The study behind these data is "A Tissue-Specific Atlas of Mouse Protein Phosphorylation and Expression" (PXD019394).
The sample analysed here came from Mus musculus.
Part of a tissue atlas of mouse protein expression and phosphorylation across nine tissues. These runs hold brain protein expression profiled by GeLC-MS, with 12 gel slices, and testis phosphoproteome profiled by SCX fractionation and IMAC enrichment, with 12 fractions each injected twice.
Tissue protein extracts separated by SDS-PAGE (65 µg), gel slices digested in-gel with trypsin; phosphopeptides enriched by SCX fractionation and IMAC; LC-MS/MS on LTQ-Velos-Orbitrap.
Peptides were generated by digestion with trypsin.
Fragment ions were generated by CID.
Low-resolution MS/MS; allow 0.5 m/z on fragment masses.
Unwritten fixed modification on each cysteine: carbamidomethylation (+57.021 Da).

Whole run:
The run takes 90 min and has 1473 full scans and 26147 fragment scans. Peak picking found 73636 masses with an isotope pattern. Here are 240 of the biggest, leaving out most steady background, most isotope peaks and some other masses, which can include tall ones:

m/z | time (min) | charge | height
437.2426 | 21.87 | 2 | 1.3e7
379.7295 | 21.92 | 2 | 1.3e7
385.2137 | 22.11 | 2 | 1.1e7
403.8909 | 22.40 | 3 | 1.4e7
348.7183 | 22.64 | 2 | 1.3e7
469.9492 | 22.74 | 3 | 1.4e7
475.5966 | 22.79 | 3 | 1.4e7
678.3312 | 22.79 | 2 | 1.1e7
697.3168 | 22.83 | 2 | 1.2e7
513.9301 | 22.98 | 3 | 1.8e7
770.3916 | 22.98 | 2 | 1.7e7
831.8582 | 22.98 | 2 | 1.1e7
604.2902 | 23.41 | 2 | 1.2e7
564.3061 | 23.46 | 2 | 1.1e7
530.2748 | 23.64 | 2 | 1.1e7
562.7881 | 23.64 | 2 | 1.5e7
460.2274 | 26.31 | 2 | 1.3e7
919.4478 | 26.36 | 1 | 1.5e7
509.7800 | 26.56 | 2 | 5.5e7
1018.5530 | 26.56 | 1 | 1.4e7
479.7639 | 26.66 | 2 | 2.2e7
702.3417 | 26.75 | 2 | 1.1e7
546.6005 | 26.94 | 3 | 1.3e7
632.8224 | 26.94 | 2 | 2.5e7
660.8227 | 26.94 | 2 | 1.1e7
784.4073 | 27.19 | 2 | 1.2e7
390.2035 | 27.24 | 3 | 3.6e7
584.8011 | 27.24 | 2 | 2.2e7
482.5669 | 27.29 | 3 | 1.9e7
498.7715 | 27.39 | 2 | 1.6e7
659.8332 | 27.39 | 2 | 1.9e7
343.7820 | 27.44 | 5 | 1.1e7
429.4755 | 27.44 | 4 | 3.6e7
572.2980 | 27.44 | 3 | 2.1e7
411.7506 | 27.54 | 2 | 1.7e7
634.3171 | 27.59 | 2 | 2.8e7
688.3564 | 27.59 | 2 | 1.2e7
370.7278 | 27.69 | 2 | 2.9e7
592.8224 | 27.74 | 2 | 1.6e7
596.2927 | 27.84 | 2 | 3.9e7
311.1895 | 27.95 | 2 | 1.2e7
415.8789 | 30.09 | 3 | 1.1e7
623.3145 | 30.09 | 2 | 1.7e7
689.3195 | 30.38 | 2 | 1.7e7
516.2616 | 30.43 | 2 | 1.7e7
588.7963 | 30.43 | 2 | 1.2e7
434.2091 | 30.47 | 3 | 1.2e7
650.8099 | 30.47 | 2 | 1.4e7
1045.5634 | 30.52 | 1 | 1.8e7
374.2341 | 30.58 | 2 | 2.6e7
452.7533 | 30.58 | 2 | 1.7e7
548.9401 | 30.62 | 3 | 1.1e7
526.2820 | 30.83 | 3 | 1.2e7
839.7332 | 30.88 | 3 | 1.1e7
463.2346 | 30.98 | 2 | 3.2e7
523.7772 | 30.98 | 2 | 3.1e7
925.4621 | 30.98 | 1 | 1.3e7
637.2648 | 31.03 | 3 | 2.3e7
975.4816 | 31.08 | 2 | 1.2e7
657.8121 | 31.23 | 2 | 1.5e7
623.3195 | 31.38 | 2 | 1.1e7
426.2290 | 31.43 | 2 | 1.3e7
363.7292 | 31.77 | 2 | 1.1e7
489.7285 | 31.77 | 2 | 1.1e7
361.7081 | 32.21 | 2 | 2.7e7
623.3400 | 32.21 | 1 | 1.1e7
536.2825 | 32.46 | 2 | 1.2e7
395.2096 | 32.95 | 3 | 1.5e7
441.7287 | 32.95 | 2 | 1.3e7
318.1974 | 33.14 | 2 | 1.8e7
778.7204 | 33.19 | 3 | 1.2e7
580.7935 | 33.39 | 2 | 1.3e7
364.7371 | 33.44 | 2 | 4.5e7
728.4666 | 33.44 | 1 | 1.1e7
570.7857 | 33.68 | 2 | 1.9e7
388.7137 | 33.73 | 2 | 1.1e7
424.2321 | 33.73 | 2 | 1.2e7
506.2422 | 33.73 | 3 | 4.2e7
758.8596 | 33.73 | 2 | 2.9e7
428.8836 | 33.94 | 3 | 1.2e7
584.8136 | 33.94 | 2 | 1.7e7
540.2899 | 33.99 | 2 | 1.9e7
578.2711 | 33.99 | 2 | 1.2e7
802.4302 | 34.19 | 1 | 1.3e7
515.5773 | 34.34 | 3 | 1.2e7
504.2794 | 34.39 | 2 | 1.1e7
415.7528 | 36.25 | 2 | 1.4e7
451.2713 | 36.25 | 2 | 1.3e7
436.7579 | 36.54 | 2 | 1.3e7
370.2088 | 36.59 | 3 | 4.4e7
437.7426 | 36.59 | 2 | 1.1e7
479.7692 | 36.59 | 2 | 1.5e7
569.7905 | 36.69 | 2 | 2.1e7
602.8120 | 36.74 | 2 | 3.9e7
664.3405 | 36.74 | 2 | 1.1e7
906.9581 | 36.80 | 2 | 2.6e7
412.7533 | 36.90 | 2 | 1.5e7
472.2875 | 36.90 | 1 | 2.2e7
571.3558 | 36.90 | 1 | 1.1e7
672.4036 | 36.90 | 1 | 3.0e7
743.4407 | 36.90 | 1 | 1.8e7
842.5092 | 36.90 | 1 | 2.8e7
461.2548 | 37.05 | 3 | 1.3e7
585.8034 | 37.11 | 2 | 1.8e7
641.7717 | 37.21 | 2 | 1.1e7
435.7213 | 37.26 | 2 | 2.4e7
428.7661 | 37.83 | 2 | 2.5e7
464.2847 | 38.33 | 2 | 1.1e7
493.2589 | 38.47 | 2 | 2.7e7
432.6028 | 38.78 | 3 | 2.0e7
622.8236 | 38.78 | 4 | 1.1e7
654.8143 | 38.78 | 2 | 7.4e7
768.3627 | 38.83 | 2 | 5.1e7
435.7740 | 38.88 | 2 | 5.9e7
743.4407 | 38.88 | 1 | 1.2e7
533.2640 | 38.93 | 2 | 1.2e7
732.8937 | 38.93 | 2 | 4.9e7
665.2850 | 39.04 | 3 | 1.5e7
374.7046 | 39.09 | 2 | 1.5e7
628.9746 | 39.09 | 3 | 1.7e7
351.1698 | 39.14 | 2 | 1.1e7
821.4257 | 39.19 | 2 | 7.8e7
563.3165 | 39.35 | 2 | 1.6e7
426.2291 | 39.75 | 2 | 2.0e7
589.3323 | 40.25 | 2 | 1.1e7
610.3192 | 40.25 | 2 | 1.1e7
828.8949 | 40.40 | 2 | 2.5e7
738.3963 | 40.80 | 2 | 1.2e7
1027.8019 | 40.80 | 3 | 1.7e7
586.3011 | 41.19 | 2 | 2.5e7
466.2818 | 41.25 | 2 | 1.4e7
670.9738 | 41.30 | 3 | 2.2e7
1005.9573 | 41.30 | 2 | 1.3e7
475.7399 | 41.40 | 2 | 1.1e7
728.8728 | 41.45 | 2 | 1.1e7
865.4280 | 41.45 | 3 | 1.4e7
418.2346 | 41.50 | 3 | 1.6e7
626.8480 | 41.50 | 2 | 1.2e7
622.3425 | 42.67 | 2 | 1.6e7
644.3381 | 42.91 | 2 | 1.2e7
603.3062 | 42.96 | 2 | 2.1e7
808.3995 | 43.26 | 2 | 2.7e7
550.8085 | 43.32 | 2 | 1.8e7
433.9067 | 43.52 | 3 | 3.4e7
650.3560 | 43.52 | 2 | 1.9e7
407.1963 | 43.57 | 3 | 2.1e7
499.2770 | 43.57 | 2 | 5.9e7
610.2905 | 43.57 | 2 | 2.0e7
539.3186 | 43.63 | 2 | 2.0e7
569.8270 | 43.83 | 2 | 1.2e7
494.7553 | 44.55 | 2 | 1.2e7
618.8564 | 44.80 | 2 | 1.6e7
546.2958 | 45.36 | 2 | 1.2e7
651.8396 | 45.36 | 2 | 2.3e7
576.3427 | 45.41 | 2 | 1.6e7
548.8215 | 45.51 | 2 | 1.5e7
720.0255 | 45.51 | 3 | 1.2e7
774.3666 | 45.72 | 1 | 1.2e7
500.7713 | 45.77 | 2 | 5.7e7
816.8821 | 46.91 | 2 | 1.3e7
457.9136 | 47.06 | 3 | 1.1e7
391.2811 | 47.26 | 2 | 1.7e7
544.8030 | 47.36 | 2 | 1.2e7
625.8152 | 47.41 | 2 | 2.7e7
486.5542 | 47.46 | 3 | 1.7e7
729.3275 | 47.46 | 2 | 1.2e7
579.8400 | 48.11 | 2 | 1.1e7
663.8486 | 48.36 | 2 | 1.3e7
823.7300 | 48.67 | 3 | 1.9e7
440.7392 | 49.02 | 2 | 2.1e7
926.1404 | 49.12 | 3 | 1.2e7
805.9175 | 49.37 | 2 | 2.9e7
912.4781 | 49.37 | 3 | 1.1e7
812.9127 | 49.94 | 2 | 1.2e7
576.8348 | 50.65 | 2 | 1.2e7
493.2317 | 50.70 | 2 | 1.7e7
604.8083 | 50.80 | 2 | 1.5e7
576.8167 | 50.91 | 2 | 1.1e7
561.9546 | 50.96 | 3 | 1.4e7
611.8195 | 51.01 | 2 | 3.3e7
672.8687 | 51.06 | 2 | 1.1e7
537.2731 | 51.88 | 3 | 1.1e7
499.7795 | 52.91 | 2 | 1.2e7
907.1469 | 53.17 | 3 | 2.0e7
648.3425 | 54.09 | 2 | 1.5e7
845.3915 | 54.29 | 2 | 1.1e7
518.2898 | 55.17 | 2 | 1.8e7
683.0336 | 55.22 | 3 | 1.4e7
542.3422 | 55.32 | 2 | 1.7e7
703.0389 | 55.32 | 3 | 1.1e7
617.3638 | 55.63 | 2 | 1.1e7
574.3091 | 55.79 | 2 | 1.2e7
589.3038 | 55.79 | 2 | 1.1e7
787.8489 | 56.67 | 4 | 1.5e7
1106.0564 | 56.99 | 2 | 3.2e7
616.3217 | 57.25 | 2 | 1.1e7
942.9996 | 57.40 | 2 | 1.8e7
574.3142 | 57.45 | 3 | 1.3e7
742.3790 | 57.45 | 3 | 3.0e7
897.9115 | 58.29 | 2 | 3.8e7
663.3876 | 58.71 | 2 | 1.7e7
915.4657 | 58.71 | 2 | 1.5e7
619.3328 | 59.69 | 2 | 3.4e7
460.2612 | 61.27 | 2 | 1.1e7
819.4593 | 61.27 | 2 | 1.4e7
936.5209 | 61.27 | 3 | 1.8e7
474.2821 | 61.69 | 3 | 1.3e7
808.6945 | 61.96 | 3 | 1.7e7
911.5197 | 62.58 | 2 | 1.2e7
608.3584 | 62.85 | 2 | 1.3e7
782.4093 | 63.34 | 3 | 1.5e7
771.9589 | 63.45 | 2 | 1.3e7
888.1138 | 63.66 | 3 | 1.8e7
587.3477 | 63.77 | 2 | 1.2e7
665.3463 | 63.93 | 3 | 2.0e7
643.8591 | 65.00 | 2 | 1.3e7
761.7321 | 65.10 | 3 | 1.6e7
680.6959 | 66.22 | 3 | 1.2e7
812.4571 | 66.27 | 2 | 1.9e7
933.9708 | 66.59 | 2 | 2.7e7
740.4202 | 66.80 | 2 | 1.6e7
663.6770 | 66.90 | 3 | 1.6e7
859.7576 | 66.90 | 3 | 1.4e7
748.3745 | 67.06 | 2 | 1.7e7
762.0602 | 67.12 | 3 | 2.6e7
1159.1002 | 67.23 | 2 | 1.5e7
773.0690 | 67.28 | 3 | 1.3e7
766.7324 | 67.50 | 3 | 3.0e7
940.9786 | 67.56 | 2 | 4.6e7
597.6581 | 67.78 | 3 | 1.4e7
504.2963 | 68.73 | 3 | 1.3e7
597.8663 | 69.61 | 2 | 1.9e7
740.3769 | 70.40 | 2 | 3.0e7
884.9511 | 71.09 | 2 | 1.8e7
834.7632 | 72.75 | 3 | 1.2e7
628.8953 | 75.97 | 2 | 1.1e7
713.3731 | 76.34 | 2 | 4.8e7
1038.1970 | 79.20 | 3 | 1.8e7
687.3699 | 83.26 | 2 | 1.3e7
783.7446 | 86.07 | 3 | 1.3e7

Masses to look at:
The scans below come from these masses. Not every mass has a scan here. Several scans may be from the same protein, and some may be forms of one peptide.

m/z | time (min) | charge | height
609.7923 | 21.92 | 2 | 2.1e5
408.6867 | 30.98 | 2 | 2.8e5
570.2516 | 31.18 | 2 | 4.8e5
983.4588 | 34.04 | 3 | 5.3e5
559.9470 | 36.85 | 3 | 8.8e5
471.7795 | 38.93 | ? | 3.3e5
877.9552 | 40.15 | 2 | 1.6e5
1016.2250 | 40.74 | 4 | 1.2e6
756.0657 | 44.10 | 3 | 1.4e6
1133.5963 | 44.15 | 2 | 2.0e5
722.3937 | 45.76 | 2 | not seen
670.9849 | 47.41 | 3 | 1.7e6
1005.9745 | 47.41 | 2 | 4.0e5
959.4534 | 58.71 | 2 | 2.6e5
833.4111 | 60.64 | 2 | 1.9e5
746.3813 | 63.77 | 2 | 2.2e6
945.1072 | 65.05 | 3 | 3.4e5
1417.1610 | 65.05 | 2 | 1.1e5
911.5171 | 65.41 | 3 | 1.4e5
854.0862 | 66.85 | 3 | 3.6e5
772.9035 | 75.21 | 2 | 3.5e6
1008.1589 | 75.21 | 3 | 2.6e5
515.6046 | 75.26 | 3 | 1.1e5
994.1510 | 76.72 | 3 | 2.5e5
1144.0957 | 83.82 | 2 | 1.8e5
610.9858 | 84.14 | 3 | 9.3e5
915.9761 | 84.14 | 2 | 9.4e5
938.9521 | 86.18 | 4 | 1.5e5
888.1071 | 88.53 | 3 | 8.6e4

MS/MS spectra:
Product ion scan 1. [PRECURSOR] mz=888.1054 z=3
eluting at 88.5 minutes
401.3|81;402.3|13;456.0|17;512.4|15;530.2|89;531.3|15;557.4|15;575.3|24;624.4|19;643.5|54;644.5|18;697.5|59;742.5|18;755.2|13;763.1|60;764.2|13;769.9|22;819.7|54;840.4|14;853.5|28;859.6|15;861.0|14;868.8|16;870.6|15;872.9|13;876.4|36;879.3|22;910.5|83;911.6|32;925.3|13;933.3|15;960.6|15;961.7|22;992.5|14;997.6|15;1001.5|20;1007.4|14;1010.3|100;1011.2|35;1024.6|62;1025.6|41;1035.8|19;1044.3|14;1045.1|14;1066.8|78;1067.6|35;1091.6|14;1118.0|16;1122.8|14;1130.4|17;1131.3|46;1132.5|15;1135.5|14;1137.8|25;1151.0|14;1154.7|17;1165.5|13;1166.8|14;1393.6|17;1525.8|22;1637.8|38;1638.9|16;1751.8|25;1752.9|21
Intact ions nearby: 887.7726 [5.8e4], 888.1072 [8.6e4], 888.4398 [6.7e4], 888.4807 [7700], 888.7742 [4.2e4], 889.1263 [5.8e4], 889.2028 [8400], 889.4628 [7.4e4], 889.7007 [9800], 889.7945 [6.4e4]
Leading candidate: QLWFPSNYVEEMINPAVLEPER via the M+1 peak - 0.95
From: 1-phosphatidylinositol 4,5-bisphosphate phosphodiesterase gamma-1 (Plcg1, Q62077)
Fragment assignments: 1010.3 b17^2, 530.2 y4, 910.5 y8, 401.3 y3, 1066.8 b18^2, 1024.6 y9, 763.1 b12^2, 697.5 b11^2, 643.5 y5, 819.7 b13^2, 1131.3 b19^2, 1025.6 y9 iso1, 1637.8 b13, 876.4 b14^2, 911.6 y8 iso1, 1751.8 b14, 1137.8 y10, 575.3 b4, 1752.9 b14 iso1, 644.5 y5 iso1, 742.5 y6, 1393.6 b11, 456.0 y8^2, 1638.9 b13 iso1, 1118.0 y19^2, 960.6 b16^2, 531.3 y4 iso1, 557.4 b4-H2O, 1135.5 b9, 1044.3 y18^2, 925.3 b15^2, 402.3 y3 iso1

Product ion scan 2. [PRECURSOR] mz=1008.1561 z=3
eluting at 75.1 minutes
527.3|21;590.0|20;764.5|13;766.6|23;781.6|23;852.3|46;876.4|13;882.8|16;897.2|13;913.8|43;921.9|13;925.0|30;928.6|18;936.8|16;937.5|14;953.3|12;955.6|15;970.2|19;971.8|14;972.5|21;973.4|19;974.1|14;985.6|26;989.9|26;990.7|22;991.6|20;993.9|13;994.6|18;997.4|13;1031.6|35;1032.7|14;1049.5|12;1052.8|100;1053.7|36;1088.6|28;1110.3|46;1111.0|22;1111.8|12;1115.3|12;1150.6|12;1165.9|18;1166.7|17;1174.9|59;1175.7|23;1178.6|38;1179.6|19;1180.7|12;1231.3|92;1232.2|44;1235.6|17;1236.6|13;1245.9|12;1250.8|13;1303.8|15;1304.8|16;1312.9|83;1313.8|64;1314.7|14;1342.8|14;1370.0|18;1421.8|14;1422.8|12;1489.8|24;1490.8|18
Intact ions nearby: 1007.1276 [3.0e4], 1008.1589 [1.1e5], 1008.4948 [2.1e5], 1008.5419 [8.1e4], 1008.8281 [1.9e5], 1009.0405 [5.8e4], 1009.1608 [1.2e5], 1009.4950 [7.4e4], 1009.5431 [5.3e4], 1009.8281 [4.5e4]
Leading candidate: N(deam)GILYLEDPVNHEWYPHYFVLTSSK - 0.40; alternatively NGILYLEDPVN(deam)HEWYPHYFVLTSSK - 0.30
From: 1-phosphatidylinositol 4,5-bisphosphate phosphodiesterase gamma-1 (Plcg1, Q62077), if the peptide is right
Fragment assignments (top candidate): 1052.8 y17^2, 1231.3 y20^2, 1312.9 y21^2, 1174.9 y19^2, 1110.3 y18^2, 1178.6 y10, 781.6 y7, 590.0 y10^2, 1179.6 y10 iso1, 970.2 y24^3, 971.8 b16^2, 1342.8 b22-H2O^2, 764.5 y12^2 or y7-NH3

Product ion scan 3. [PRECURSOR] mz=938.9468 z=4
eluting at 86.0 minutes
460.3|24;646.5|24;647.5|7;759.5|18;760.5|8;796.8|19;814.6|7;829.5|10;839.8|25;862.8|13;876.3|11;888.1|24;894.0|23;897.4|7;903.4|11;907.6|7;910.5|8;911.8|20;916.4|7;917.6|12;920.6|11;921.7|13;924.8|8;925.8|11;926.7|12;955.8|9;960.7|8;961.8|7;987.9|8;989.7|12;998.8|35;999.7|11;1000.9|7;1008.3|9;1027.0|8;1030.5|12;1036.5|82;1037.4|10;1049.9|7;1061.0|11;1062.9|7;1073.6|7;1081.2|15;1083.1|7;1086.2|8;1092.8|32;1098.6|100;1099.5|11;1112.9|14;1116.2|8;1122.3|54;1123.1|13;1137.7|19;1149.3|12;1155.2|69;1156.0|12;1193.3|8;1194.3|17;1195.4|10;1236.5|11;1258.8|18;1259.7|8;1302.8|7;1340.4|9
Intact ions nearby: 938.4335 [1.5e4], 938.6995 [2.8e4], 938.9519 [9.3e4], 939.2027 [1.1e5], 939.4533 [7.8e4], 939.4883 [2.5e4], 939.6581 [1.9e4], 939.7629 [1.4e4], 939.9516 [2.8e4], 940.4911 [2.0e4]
Leading candidate: TGERPEHCQ(deam)VSLSEFQQFLLEYQGELWAVDR - 0.30; alternatively TGERPEHCQVSLSEFQQFLLEYQGELWAVDR via the M+1 peak - 0.20; alternatively TGER(cit)PEHCQVSLSEFQQFLLEYQGELWAVDR - 0.15; alternatively TGERPEHCQVSLSEFQQ(deam)FLLEYQGELWAVDR - 0.10
From: 1-phosphatidylinositol 4,5-bisphosphate phosphodiesterase gamma-1 (Plcg1, Q62077), if the peptide is right
Fragment assignments (top candidate): 1036.5 b26^3, 1155.2 b29^3, 1122.3 b28^3, 646.5 y5, 460.3 y4, 759.5 y6, 1236.5 y10 or y20^2, 1008.3 b17^2, 760.5 y6 iso1, 1073.6 y9, 647.5 y5 iso1

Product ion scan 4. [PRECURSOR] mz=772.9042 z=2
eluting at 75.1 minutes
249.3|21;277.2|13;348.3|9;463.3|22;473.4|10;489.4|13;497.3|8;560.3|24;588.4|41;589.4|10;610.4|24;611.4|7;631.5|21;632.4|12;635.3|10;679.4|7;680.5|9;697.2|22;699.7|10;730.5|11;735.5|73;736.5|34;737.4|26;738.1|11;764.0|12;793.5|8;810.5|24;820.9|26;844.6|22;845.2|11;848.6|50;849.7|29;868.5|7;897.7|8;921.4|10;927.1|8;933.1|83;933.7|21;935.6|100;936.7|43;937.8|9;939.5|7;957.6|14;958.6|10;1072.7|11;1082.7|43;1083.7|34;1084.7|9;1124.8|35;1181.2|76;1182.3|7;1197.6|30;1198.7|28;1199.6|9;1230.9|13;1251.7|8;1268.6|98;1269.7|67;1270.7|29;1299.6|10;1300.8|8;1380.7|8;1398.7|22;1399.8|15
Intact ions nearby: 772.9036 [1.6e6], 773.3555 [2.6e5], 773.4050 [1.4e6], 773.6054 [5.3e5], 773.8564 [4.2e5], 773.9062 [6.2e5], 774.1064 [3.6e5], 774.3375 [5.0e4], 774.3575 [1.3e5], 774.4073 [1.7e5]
Leading candidate: YIADFSLFDQVVK - 0.99
From: ATP-sensitive inward rectifier potassium channel 10 (Kcnj10, Q9JM63)
Fragment assignments: 935.6 y8, 1268.6 y11, 735.5 y6, 1269.7 y11 iso1, 848.6 y7, 936.7 y8 iso1, 1082.7 y9, 588.4 y5, 736.5 y6 iso1, 1083.7 y9 iso1, 1197.6 y10, 849.7 y7 iso1, 610.4 b5, 810.5 b7, 697.2 b6, 1398.7 b12, 463.3 b4, 249.3 a2, 1399.8 b12 iso1, 957.6 b8, 277.2 b2, 764.0 p-H2O^2, 1299.6 b11, 473.4 y4, 589.4 y5 iso1, 958.6 b8 iso1, 348.3 b3, 1380.7 b12-H2O, 1251.7 y11-NH3, 1300.8 b11 iso1, 611.4 b5 iso1, 679.4 b6-H2O, 939.5 b8-H2O

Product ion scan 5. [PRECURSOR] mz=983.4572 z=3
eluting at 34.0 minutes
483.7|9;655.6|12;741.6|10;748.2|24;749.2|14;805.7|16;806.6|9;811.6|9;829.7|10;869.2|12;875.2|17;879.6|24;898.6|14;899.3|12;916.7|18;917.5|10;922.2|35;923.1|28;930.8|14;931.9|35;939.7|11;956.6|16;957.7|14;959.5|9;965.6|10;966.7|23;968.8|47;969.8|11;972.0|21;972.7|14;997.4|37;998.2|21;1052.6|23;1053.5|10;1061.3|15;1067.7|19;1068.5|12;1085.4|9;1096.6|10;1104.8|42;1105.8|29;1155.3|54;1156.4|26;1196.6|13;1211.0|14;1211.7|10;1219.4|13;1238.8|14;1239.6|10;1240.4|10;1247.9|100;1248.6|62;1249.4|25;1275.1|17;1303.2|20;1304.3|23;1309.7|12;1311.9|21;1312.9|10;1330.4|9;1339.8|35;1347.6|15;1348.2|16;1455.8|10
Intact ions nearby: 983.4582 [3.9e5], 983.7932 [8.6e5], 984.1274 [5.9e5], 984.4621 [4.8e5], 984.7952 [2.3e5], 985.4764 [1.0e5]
Leading candidate: LAAAQGQTSQGPTQDGGALETSPHEDEPR - 0.99
From: Elongation factor-like GTPase 1 (Efl1, Q8C0D5)
Fragment assignments: 1247.9 y24^2, 1155.3 y22^2, 968.8 y18^2, 1104.8 y21^2, 997.4 y19^2, 922.2 y27^3, 748.2 y14^2, 879.6 y7, 966.7 y8, 1311.9 y25^2, 1067.7 y9, 875.2 y25^3, 956.6 b10, 805.7 y15^2, 1061.3 y20^2, 1347.6 y26^2, 1196.6 y10, 1219.4 y23^2, 1309.7 y11, 655.6 y11^2, 939.7 b10-NH3, 741.6 b8, 1211.7 b13, 1330.4 b27-H2O^2, 811.6 b9-NH3 or b18-H2O^2

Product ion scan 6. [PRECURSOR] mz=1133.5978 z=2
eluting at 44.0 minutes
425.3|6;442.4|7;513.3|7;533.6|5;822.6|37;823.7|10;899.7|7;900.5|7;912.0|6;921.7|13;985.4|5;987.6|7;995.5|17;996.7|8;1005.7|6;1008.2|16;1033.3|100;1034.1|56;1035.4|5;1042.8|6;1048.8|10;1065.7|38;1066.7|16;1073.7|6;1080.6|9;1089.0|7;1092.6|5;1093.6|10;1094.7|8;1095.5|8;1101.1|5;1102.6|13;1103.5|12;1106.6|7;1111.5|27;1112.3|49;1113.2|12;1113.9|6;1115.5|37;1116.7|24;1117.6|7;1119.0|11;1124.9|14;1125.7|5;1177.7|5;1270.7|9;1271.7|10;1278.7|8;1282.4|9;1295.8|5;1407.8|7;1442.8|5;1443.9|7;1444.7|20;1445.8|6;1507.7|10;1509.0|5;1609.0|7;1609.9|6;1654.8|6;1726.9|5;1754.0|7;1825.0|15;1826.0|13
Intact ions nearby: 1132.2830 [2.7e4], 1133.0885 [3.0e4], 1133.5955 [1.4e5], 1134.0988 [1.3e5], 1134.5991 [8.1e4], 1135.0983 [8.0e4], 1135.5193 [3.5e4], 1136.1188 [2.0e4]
Leading candidate: VYYSQTTQTESRPLVAPGIR - 0.90
From: ATP-sensitive inward rectifier potassium channel 10 (Kcnj10, Q9JM63)
Fragment assignments: 1065.7 y10, 822.6 y8, 1444.7 b12, 1066.7 y10 iso1, 1825.0 b16, 1124.9 p-H2O^2, 1826.0 b16 iso1, 1507.7 y14-NH3, 1048.8 y10-NH3, 1271.7 b11-NH3, 823.7 y8 iso1, 1270.7 b11-H2O, 1278.7 y12-NH3, 442.4 y4, 1609.0 y15-NH3, 425.3 y4-NH3, 912.0 y17-H2O^2, 1609.9 y15-NH3 iso1, 1654.8 b14, 1445.8 b12 iso1, 1295.8 y12, 533.6 y10^2, 1177.7 y11-NH3

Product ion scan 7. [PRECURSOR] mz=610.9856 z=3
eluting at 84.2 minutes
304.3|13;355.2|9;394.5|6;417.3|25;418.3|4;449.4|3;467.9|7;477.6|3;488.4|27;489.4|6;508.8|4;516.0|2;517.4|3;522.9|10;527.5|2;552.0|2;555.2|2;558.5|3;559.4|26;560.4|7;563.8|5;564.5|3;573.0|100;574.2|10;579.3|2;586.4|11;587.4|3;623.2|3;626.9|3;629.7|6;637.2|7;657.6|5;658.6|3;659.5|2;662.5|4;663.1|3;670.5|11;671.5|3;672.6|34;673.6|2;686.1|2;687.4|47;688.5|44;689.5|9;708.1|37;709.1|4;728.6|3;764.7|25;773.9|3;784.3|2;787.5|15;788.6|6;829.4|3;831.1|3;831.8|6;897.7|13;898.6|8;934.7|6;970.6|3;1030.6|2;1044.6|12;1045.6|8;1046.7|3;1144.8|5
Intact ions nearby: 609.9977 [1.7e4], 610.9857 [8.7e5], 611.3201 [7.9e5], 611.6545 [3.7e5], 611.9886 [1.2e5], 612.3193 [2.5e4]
Leading candidate: GIDQCIPLFVEAALER - 0.99
From: Importin-7 (Ipo7, Q9EPL8)
Fragment assignments: 573.0 y10^2, 687.4 b6, 688.5 y6, 708.1 b13^2, 672.6 b12^2, 488.4 y4, 559.4 y5, 417.3 y3, 764.7 b14^2 or y13-H2O^2, 787.5 y7, 897.7 b8, 304.3 y2, 1044.6 b9, 670.5 y6-H2O or b6-NH3, 522.9 b9^2, 689.5 y6 iso1, 898.6 b8 iso1, 1045.6 b9 iso1, 467.9 y8^2, 560.4 y5 iso1, 934.7 y8, 788.6 y7 iso1, 629.7 y11^2, 489.4 y4 iso1, 1144.8 y10, 418.3 y3 iso1, 449.4 b8^2, 831.1 y14^2

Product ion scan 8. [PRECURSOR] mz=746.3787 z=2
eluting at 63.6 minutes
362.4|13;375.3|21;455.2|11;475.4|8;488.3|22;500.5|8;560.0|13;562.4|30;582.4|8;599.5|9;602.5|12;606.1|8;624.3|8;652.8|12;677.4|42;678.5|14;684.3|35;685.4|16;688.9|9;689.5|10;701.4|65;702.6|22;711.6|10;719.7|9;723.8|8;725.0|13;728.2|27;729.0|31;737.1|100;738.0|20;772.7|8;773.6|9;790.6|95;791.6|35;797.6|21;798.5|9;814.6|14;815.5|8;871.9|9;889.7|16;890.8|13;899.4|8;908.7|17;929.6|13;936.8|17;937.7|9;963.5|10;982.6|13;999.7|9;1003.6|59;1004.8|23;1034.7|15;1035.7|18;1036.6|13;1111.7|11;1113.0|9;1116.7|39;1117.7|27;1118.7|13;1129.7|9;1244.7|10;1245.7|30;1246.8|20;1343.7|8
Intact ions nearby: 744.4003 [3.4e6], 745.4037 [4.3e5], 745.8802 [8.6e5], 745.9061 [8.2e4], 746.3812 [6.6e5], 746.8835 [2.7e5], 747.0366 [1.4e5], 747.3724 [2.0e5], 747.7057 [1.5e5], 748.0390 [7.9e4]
Leading candidate: EDVMNILDWKTK - 0.95
From: Iron-responsive element-binding protein 2 (Ireb2, Q811J3)
Fragment assignments: 737.1 p-H2O^2, 790.6 y6, 677.4 y5, 1116.7 b9, 684.3 b6-H2O, 791.6 y6 iso1, 562.4 y4, 1117.7 b9 iso1, 797.6 b7-H2O, 678.5 y5 iso1, 1244.7 b10, 999.7 y8-H2O, 773.6 y6-NH3, 475.4 b4

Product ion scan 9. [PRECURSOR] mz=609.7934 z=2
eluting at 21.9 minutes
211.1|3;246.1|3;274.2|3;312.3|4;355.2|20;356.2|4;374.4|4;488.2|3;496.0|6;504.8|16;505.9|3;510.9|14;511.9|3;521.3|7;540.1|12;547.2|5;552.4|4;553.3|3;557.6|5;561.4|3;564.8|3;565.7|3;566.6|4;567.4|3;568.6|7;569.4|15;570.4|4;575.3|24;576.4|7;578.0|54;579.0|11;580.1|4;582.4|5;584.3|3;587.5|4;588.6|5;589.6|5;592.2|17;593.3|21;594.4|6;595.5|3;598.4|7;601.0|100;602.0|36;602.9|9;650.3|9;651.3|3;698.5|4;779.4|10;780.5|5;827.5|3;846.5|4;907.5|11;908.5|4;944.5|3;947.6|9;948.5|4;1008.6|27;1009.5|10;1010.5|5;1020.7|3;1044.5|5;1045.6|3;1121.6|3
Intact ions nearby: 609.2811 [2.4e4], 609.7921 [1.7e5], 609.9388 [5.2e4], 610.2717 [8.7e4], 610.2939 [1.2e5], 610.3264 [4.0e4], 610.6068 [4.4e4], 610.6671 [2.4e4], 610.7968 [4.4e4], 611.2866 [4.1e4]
Leading candidate: PLTQEEM(ox)AQR - 0.99
From: Elongation factor-like GTPase 1 (Efl1, Q8C0D5)
Fragment assignments: 601.0 p-H2O^2, 1008.6 y8, 504.8 y8^2, 569.4 b5, 907.5 y7, 1009.5 y8 iso1, 779.4 y6, 650.3 y5, 521.3 y4, 1044.5 b9, 780.5 y6 iso1, 570.4 b5 iso1, 698.5 b6, 374.4 y3, 312.3 b3, 908.5 y7 iso1, 561.4 y9^2, 211.1 b2, 1121.6 y9, 1045.6 b9 iso1, 651.3 y5 iso1

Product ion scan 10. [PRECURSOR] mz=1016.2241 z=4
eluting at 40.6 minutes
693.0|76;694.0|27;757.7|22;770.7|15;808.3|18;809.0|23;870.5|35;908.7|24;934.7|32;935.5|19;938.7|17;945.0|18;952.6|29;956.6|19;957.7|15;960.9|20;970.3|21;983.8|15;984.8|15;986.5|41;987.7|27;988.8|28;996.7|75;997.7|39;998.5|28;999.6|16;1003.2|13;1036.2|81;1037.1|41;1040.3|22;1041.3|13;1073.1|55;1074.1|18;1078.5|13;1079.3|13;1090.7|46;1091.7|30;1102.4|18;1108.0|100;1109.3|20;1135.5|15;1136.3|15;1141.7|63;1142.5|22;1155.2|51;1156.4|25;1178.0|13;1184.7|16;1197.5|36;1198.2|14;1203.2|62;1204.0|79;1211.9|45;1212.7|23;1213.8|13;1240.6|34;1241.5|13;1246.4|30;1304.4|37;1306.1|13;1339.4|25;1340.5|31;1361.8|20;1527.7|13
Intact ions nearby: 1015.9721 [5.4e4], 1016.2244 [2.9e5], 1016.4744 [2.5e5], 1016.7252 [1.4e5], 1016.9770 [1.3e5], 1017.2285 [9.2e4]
Leading candidate: LAAAQGQTSQGPTQDGGALETSPHEDEPRGDEPDVASVSR via the M+1 peak - 0.65; alternatively LAAAQGQ(deam)TSQGPTQDGGALETSPHEDEPRGDEPDVASVSR - 0.05; alternatively LAAAQ(deam)GQTSQGPTQDGGALETSPHEDEPRGDEPDVASVSR - 0.05; alternatively LAAAQGQTSQ(deam)GPTQDGGALETSPHEDEPRGDEPDVASVSR - 0.05
From: Elongation factor-like GTPase 1 (Efl1, Q8C0D5)
Fragment assignments (top candidate): 693.0 y13^2, 996.7 b30^3 or y18^2, 1155.2 y21^2, 1090.7 y20^2, 1211.9 y22^2, 1304.4 y25^2, 1361.8 y26^2, 956.6 b10, 808.3 y22^3, 770.7 y21^3

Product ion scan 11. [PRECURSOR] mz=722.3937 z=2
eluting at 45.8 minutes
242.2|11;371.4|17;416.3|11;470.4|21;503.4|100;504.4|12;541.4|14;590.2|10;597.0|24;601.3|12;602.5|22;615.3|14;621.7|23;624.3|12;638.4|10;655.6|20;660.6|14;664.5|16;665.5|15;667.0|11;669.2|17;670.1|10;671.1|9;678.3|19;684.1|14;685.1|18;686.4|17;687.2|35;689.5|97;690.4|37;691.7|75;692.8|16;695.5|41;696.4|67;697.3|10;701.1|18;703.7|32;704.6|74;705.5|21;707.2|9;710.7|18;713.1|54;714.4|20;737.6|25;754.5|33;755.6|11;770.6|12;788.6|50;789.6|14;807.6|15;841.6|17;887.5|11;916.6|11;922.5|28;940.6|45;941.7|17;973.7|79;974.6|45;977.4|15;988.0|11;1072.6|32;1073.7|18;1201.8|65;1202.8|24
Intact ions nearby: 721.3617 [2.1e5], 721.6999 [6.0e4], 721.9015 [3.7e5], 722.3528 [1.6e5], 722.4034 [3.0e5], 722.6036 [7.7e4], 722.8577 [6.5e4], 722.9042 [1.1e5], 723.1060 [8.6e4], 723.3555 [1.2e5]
Leading candidate: LQEVGQVSVSLQR via the M+1 peak - 0.90
From: Integrin alpha-V (Itgav, P43406)
Fragment assignments: 503.4 y4, 689.5 y6, 973.7 y9, 1201.8 y11, 713.1 p-H2O^2, 788.6 y7, 940.6 b9, 974.6 y9 iso1, 690.4 y6 iso1, 754.5 b7, 1072.6 y10, 922.5 b9-H2O, 737.6 b7-NH3, 1202.8 y11 iso1, 602.5 y5, 470.4 b4, 655.6 b6, 1073.7 y10 iso1, 941.7 b9 iso1, 841.6 b8, 371.4 b3, 789.6 y7 iso1, 504.4 y4 iso1, 916.6 y8, 242.2 b2, 416.3 y3, 755.6 b7 iso1, 638.4 b6-NH3

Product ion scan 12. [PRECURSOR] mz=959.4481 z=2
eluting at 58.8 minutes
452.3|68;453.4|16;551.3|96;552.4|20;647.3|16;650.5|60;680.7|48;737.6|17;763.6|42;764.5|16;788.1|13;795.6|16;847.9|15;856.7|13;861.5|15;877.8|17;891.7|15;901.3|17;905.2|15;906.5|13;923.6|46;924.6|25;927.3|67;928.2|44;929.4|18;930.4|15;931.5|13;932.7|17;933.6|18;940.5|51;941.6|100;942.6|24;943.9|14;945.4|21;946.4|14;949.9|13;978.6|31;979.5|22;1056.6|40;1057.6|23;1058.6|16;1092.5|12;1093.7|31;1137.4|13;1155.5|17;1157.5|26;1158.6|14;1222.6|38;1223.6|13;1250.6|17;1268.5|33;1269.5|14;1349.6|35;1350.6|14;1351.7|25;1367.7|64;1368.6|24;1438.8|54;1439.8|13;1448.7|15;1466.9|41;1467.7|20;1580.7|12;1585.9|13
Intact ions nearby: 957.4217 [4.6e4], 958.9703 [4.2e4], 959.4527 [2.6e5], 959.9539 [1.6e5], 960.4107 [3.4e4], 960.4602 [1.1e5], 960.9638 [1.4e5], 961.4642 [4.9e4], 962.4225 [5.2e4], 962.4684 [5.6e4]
Leading candidate: FGGAFSEEDSQLVVNYR - 0.99
From: Tyrosine-protein kinase Mer (Mertk, Q60805)
Fragment assignments: 551.3 y4, 452.3 y3, 1367.7 b13, 650.5 y5, 1438.8 y12, 940.5 b9, 763.6 y6, 1466.9 b14, 1222.6 y10, 1349.6 b13-H2O, 1268.5 b12, 978.6 y8, 1093.7 y9, 1351.7 y11, 1368.6 b13 iso1, 979.5 y8 iso1, 552.4 y4 iso1, 1467.7 b14 iso1, 1155.5 b11, 1250.6 b12-H2O, 453.4 y3 iso1, 764.5 y6 iso1, 891.7 y7, 1448.7 b14-H2O, 1269.5 b12 iso1, 1439.8 y12 iso1, 1223.6 y10 iso1, 1585.9 y13, 1580.7 b15

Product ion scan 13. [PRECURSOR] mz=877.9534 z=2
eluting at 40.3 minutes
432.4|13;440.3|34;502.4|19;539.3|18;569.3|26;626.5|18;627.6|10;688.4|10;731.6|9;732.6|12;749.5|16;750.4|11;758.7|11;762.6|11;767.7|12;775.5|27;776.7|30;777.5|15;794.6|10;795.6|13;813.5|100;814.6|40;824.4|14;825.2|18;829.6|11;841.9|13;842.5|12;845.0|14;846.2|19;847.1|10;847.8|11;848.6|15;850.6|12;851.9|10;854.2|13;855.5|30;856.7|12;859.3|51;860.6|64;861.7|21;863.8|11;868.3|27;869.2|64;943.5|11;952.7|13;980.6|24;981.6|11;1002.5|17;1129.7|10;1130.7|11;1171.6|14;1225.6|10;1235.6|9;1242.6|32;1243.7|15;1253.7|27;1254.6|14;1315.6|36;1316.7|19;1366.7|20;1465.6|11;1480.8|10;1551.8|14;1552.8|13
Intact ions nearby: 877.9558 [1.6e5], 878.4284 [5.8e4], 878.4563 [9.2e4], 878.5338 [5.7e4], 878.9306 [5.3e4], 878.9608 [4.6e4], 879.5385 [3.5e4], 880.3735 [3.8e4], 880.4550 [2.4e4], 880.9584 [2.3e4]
Leading candidate: RPADVSPASVSGELNAGK - 0.99
From: Ubiquitin carboxyl-terminal hydrolase 8 (Usp8, Q80U87)
Fragment assignments: 869.2 p-H2O^2, 1315.6 y14, 440.3 b4, 775.5 y8, 1253.7 b13, 980.6 b10, 1366.7 b14, 502.4 y5, 1316.7 y14 iso1, 626.5 b6, 539.3 b5, 1551.8 b16, 1254.6 b13 iso1, 1552.8 b16 iso1, 981.6 b10 iso1, 943.5 y10-H2O, 794.6 b8, 688.4 y7, 1480.8 b15, 1129.7 y12, 1235.6 b13-H2O

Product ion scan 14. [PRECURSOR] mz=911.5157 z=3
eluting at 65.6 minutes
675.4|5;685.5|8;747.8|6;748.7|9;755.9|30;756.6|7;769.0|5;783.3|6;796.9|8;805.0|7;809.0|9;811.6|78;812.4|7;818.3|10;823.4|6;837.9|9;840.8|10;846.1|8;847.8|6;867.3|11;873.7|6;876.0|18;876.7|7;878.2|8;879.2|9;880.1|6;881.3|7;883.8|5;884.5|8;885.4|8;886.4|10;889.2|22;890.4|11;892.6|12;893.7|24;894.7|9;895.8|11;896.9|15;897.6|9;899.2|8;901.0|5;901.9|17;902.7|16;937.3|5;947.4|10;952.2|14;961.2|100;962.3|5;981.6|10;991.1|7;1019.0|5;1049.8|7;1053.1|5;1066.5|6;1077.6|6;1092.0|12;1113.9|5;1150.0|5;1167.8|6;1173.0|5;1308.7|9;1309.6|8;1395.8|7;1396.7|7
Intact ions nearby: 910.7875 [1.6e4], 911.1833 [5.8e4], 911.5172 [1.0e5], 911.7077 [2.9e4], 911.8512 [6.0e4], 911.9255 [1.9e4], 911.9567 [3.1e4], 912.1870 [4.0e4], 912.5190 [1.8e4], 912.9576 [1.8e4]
Leading candidate: KVLGDTLLTKPVDIAADGLPSPNQLR via the M+1 peak - 0.75
From: 1-phosphatidylinositol 4,5-bisphosphate phosphodiesterase gamma-1 (Plcg1, Q62077), if the peptide is right
Fragment assignments: 961.2 b19^2, 811.6 y7, 876.0 b17^2, 952.2 b19-H2O^2, 867.3 b17-H2O^2, 895.8 b18-H2O^2 or y17^2, 840.8 b8, 981.6 y9, 812.4 y7 iso1, 747.8 b14^2

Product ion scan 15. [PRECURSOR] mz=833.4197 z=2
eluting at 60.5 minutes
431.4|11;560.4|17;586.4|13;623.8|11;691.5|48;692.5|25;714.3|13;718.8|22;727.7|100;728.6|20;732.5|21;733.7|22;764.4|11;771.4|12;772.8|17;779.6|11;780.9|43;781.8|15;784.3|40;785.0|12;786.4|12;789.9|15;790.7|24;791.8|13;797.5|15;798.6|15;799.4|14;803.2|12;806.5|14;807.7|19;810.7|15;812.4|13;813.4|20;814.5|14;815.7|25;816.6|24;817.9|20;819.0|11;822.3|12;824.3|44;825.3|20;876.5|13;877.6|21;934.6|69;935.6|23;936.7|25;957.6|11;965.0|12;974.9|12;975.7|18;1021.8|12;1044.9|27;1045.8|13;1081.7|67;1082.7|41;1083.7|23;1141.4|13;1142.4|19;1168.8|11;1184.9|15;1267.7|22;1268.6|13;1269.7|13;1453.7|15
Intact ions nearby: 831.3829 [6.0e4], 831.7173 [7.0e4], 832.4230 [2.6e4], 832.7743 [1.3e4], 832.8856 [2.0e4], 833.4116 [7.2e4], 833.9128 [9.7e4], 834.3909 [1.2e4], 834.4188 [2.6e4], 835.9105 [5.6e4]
Leading candidate: VLGEGEFGSVMEGNLK - 0.90
From: Tyrosine-protein kinase Mer (Mertk, Q60805)
Fragment assignments: 727.7 y14^2, 934.6 y9, 1081.7 y10, 691.5 y6, 824.3 p-H2O^2, 1082.7 y10 iso1, 784.3 y15^2, 692.5 y6 iso1, 935.6 y9 iso1, 1267.7 y12, 877.6 y8, 732.5 b7, 975.7 b10, 560.4 y5, 1453.7 y14, 876.5 b9, 1268.6 y12 iso1, 771.4 b8-H2O, 431.4 y4, 957.6 b10-H2O

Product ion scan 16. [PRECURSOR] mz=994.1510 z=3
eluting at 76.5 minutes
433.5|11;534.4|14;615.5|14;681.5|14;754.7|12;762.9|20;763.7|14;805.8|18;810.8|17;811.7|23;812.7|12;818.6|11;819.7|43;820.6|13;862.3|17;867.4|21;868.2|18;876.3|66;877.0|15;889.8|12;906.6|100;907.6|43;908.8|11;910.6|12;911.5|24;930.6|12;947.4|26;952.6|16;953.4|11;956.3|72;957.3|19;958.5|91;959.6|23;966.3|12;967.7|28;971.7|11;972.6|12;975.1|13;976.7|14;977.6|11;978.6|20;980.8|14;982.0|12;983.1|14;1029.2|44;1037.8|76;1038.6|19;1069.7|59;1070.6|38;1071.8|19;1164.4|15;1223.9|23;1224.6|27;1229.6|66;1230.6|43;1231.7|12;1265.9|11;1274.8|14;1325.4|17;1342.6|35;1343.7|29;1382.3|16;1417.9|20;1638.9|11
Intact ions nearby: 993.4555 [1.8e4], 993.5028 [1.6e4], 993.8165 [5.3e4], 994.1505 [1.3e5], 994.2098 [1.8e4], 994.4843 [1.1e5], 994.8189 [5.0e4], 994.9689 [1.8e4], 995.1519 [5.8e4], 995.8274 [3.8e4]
Leading candidate: HEPLVLEGGYEN(deam)WLLCYPQFTTNAK - 0.75; alternatively HEPLVLEGGYENWLLCYPQFTTNAK via the M+1 peak - 0.10; alternatively HEPLVLEGGYENWLLCYPQ(deam)FTTNAK - 0.05
From: Ubiquitin carboxyl-terminal hydrolase 8 (Usp8, Q80U87)
Fragment assignments (top candidate): 906.6 y8, 1037.8 b17^2, 956.3 b16^2, 1229.6 y10, 876.3 b15^2, 1069.7 y9, 1029.2 b17-H2O^2, 819.7 b14^2, 1230.6 y10 iso1, 907.6 y8 iso1, 1070.6 y9 iso1, 1342.6 y11, 1343.7 y11 iso1, 1224.6 b11, 1417.9 b24^2, 1325.4 b22^2, 1382.3 b23^2, 534.4 y5, 615.5 y10^2, 1274.8 b21^2, 681.5 y6, 818.6 b7, 1638.9 b14

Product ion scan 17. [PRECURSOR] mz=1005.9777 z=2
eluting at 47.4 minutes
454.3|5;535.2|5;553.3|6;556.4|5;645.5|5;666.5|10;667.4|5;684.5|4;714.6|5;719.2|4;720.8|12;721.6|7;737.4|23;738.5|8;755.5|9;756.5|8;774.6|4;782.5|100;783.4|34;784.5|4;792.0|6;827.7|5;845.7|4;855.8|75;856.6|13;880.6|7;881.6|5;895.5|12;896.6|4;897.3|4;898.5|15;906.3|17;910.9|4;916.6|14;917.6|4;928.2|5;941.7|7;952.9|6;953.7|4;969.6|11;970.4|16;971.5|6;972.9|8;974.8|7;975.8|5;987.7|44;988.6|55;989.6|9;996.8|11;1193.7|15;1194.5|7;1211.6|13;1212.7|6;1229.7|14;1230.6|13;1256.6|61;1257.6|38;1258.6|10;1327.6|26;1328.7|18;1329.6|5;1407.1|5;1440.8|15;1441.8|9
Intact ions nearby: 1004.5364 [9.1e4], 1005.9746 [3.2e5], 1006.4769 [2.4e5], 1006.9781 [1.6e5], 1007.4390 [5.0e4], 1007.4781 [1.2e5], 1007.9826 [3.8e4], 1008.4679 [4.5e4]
Leading candidate: EATPGDIAPYTIPEEDRH - 0.99
From: Importin-7 (Ipo7, Q9EPL8)
Fragment assignments: 782.5 y6, 855.8 y15^2, 1256.6 y10, 1257.6 y10 iso1, 783.4 y6 iso1, 1327.6 y11, 737.4 b8-H2O, 1328.7 y11 iso1, 906.3 y16^2, 1440.8 y12, 1229.7 b12, 1230.6 b12 iso1, 1211.6 b12-H2O, 895.5 y7, 720.8 y12^2, 666.5 b7-H2O, 755.5 b8, 1441.8 y12 iso1, 738.5 b8-H2O iso1, 941.7 y17^2, 553.3 b6-H2O, 556.4 y4, 896.6 y7 iso1, 684.5 b7

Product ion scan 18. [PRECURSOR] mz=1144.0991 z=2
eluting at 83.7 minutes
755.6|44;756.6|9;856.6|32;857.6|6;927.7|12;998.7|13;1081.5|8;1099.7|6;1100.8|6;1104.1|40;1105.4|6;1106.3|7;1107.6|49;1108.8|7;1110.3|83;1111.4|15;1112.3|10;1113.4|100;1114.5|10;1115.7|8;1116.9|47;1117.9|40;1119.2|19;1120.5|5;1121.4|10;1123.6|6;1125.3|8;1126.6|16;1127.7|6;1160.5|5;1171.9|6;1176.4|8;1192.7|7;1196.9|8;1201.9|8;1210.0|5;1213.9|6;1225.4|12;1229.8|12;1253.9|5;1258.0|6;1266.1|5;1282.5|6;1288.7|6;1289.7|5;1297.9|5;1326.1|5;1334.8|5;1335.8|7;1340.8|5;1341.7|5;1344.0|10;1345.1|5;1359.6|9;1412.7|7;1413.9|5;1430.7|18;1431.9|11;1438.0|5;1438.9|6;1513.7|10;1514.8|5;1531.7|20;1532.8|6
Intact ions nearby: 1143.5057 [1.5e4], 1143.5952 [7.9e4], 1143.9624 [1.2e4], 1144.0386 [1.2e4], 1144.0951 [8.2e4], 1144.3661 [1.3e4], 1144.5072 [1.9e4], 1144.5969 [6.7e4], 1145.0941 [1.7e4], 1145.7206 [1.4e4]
Leading candidate: GLTWLMEDTLQAATPLQIER via the M+1 peak - 0.90
From: 1-phosphatidylinositol 4,5-bisphosphate phosphodiesterase gamma-1 (Plcg1, Q62077)
Fragment assignments: 755.6 y6, 856.6 y7, 1531.7 b14, 1430.7 b13, 1126.6 y10, 998.7 y9, 927.7 y8, 1431.9 b13 iso1, 1513.7 b14-H2O, 1359.6 b12, 756.6 y6 iso1, 1412.7 b13-H2O, 857.6 y7 iso1, 1532.8 b14 iso1, 1288.7 b11, 1127.7 y10 iso1, 1341.7 b12-H2O, 1340.8 y12, 1289.7 b11 iso1

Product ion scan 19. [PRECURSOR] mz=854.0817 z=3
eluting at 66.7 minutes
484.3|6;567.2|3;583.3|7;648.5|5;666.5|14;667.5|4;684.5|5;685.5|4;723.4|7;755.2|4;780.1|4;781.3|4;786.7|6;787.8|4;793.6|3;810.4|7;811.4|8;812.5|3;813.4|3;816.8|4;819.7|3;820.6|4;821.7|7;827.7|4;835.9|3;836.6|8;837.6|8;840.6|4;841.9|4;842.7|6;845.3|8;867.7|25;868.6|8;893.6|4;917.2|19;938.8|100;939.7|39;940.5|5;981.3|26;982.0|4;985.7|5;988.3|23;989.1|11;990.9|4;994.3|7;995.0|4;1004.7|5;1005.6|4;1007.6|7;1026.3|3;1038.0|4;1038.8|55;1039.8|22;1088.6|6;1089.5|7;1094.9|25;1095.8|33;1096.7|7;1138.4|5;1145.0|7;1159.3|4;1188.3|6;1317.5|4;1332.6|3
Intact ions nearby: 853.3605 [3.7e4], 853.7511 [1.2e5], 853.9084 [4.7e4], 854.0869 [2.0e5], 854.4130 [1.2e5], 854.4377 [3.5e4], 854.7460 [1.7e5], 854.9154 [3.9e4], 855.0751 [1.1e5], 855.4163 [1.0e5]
Leading candidate: SPSVLTVPGLTETAVFSCEAHN(deam)DK - 0.60; alternatively SPSVLTVPGLTETAVFSCEAHNDK via the M+1 peak - 0.30
From: Tyrosine-protein kinase Mer (Mertk, Q60805)
Fragment assignments (top candidate): 938.8 y17^2, 1038.8 y19^2, 1095.8 y20^2, 988.3 y18^2 or b19^2, 666.5 b7-H2O, 484.3 b5, 684.5 b7, 667.5 b7-H2O iso1

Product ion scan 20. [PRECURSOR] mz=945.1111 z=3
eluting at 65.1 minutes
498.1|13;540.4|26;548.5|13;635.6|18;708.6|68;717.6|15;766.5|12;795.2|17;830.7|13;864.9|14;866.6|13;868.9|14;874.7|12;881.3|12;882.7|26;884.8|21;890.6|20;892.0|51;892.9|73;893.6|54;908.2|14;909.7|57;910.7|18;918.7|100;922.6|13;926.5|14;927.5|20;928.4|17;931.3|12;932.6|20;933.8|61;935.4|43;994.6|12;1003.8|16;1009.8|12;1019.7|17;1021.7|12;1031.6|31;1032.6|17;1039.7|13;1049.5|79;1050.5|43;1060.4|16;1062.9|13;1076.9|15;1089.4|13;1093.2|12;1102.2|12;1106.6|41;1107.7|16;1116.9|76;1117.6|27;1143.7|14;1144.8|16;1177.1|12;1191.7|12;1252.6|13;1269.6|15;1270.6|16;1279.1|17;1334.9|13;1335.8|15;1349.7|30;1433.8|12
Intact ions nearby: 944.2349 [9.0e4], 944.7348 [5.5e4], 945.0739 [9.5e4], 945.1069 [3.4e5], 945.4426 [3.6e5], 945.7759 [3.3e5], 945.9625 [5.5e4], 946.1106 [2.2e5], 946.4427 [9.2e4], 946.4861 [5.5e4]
Leading candidate: LAEGSAYEEVPTSVMYSENDISNSIK - 0.90
From: 1-phosphatidylinositol 4,5-bisphosphate phosphodiesterase gamma-1 (Plcg1, Q62077)
Fragment assignments: 1049.5 b10, 892.9 y16^2, 708.6 b14-H2O^2, 1050.5 b10 iso1, 1106.6 y10, 1031.6 b10-H2O, 890.6 y8, 932.6 b9-H2O, 635.6 y11^2, 1019.7 y9, 1032.6 b10-H2O iso1, 1107.7 y10 iso1, 717.6 b14^2, 1269.6 y11, 908.2 b17^2, 1143.7 b21^2, 548.5 y5, 1433.8 b14

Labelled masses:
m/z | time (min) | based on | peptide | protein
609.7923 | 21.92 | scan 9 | PLTQEEM(ox)AQR | Efl1
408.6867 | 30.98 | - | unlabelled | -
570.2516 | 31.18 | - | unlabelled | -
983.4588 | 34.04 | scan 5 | LAAAQGQTSQGPTQDGGALETSPHEDEPR | Efl1
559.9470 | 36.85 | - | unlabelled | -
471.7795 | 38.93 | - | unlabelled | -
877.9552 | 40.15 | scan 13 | RPADVSPASVSGELNAGK | Usp8
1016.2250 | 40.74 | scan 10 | LAAAQGQTSQGPTQDGGALETSPHEDEPRGDEPDVASVSR via the M+1 peak (modification uncertain) | Efl1
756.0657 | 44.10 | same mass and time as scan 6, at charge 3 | VYYSQTTQTESRPLVAPGIR | Kcnj10
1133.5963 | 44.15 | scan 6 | VYYSQTTQTESRPLVAPGIR | Kcnj10
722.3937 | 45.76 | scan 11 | LQEVGQVSVSLQR via the M+1 peak | Itgav
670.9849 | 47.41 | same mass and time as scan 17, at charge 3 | EATPGDIAPYTIPEEDRH | Ipo7
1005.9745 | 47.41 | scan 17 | EATPGDIAPYTIPEEDRH | Ipo7
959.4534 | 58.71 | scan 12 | FGGAFSEEDSQLVVNYR | Mertk
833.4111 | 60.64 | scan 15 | VLGEGEFGSVMEGNLK | Mertk
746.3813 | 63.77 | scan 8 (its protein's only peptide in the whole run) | EDVMNILDWKTK | Ireb2 (rests on one peptide)
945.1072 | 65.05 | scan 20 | LAEGSAYEEVPTSVMYSENDISNSIK | Plcg1
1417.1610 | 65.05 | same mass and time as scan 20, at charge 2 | LAEGSAYEEVPTSVMYSENDISNSIK | Plcg1
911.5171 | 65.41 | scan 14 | KVLGDTLLTKPVDIAADGLPSPNQLR via the M+1 peak (uncertain) | Plcg1, if the peptide is right
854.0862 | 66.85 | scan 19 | SPSVLTVPGLTETAVFSCEAHN(deam)DK (uncertain) | Mertk
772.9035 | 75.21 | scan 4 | YIADFSLFDQVVK | Kcnj10
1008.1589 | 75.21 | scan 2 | N(deam)GILYLEDPVNHEWYPHYFVLTSSK (only a guess) | Plcg1, if the peptide is right
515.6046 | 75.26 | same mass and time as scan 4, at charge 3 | YIADFSLFDQVVK | Kcnj10
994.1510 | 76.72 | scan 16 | HEPLVLEGGYEN(deam)WLLCYPQFTTNAK (modification uncertain) | Usp8
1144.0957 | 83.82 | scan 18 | GLTWLMEDTLQAATPLQIER via the M+1 peak | Plcg1
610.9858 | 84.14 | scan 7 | GIDQCIPLFVEAALER | Ipo7
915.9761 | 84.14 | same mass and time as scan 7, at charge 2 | GIDQCIPLFVEAALER | Ipo7
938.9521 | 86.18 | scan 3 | TGERPEHCQ(deam)VSLSEFQQFLLEYQGELWAVDR (only a guess) | Plcg1, if the peptide is right
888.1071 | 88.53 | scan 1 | QLWFPSNYVEEMINPAVLEPER via the M+1 peak | Plcg1

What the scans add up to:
- Scans 1, 18 and 20: 3 peptides of 1-phosphatidylinositol 4,5-bisphosphate phosphodiesterase gamma-1 (Plcg1, Q62077). These scans cover residues 136-155, 466-491 and 838-859 of its 1302 residues. Scans 2, 3 and 14 may belong here too.
- Scans 4 and 6: 2 peptides of ATP-sensitive inward rectifier potassium channel 10 (Kcnj10, Q9JM63). These scans cover residues 7-26 and 323-335 of its 379 residues.
- Scans 5, 9 and 10: 3 peptides of Elongation factor-like GTPase 1 (Efl1, Q8C0D5). These scans cover residues 432-441 and 453-492 of its 1127 residues.
- Scans 7 and 17: 2 peptides of Importin-7 (Ipo7, Q9EPL8). These scans cover residues 72-89 and 753-768 of its 1038 residues.
- Scans 12, 15 and 19: 3 peptides of Tyrosine-protein kinase Mer (Mertk, Q60805). These scans cover residues 240-263, 529-545 and 587-602 of its 994 residues.
- Scans 13 and 16: 2 peptides of Ubiquitin carboxyl-terminal hydrolase 8 (Usp8, Q80U87). These scans cover residues 292-316 and 575-592 of its 1080 residues.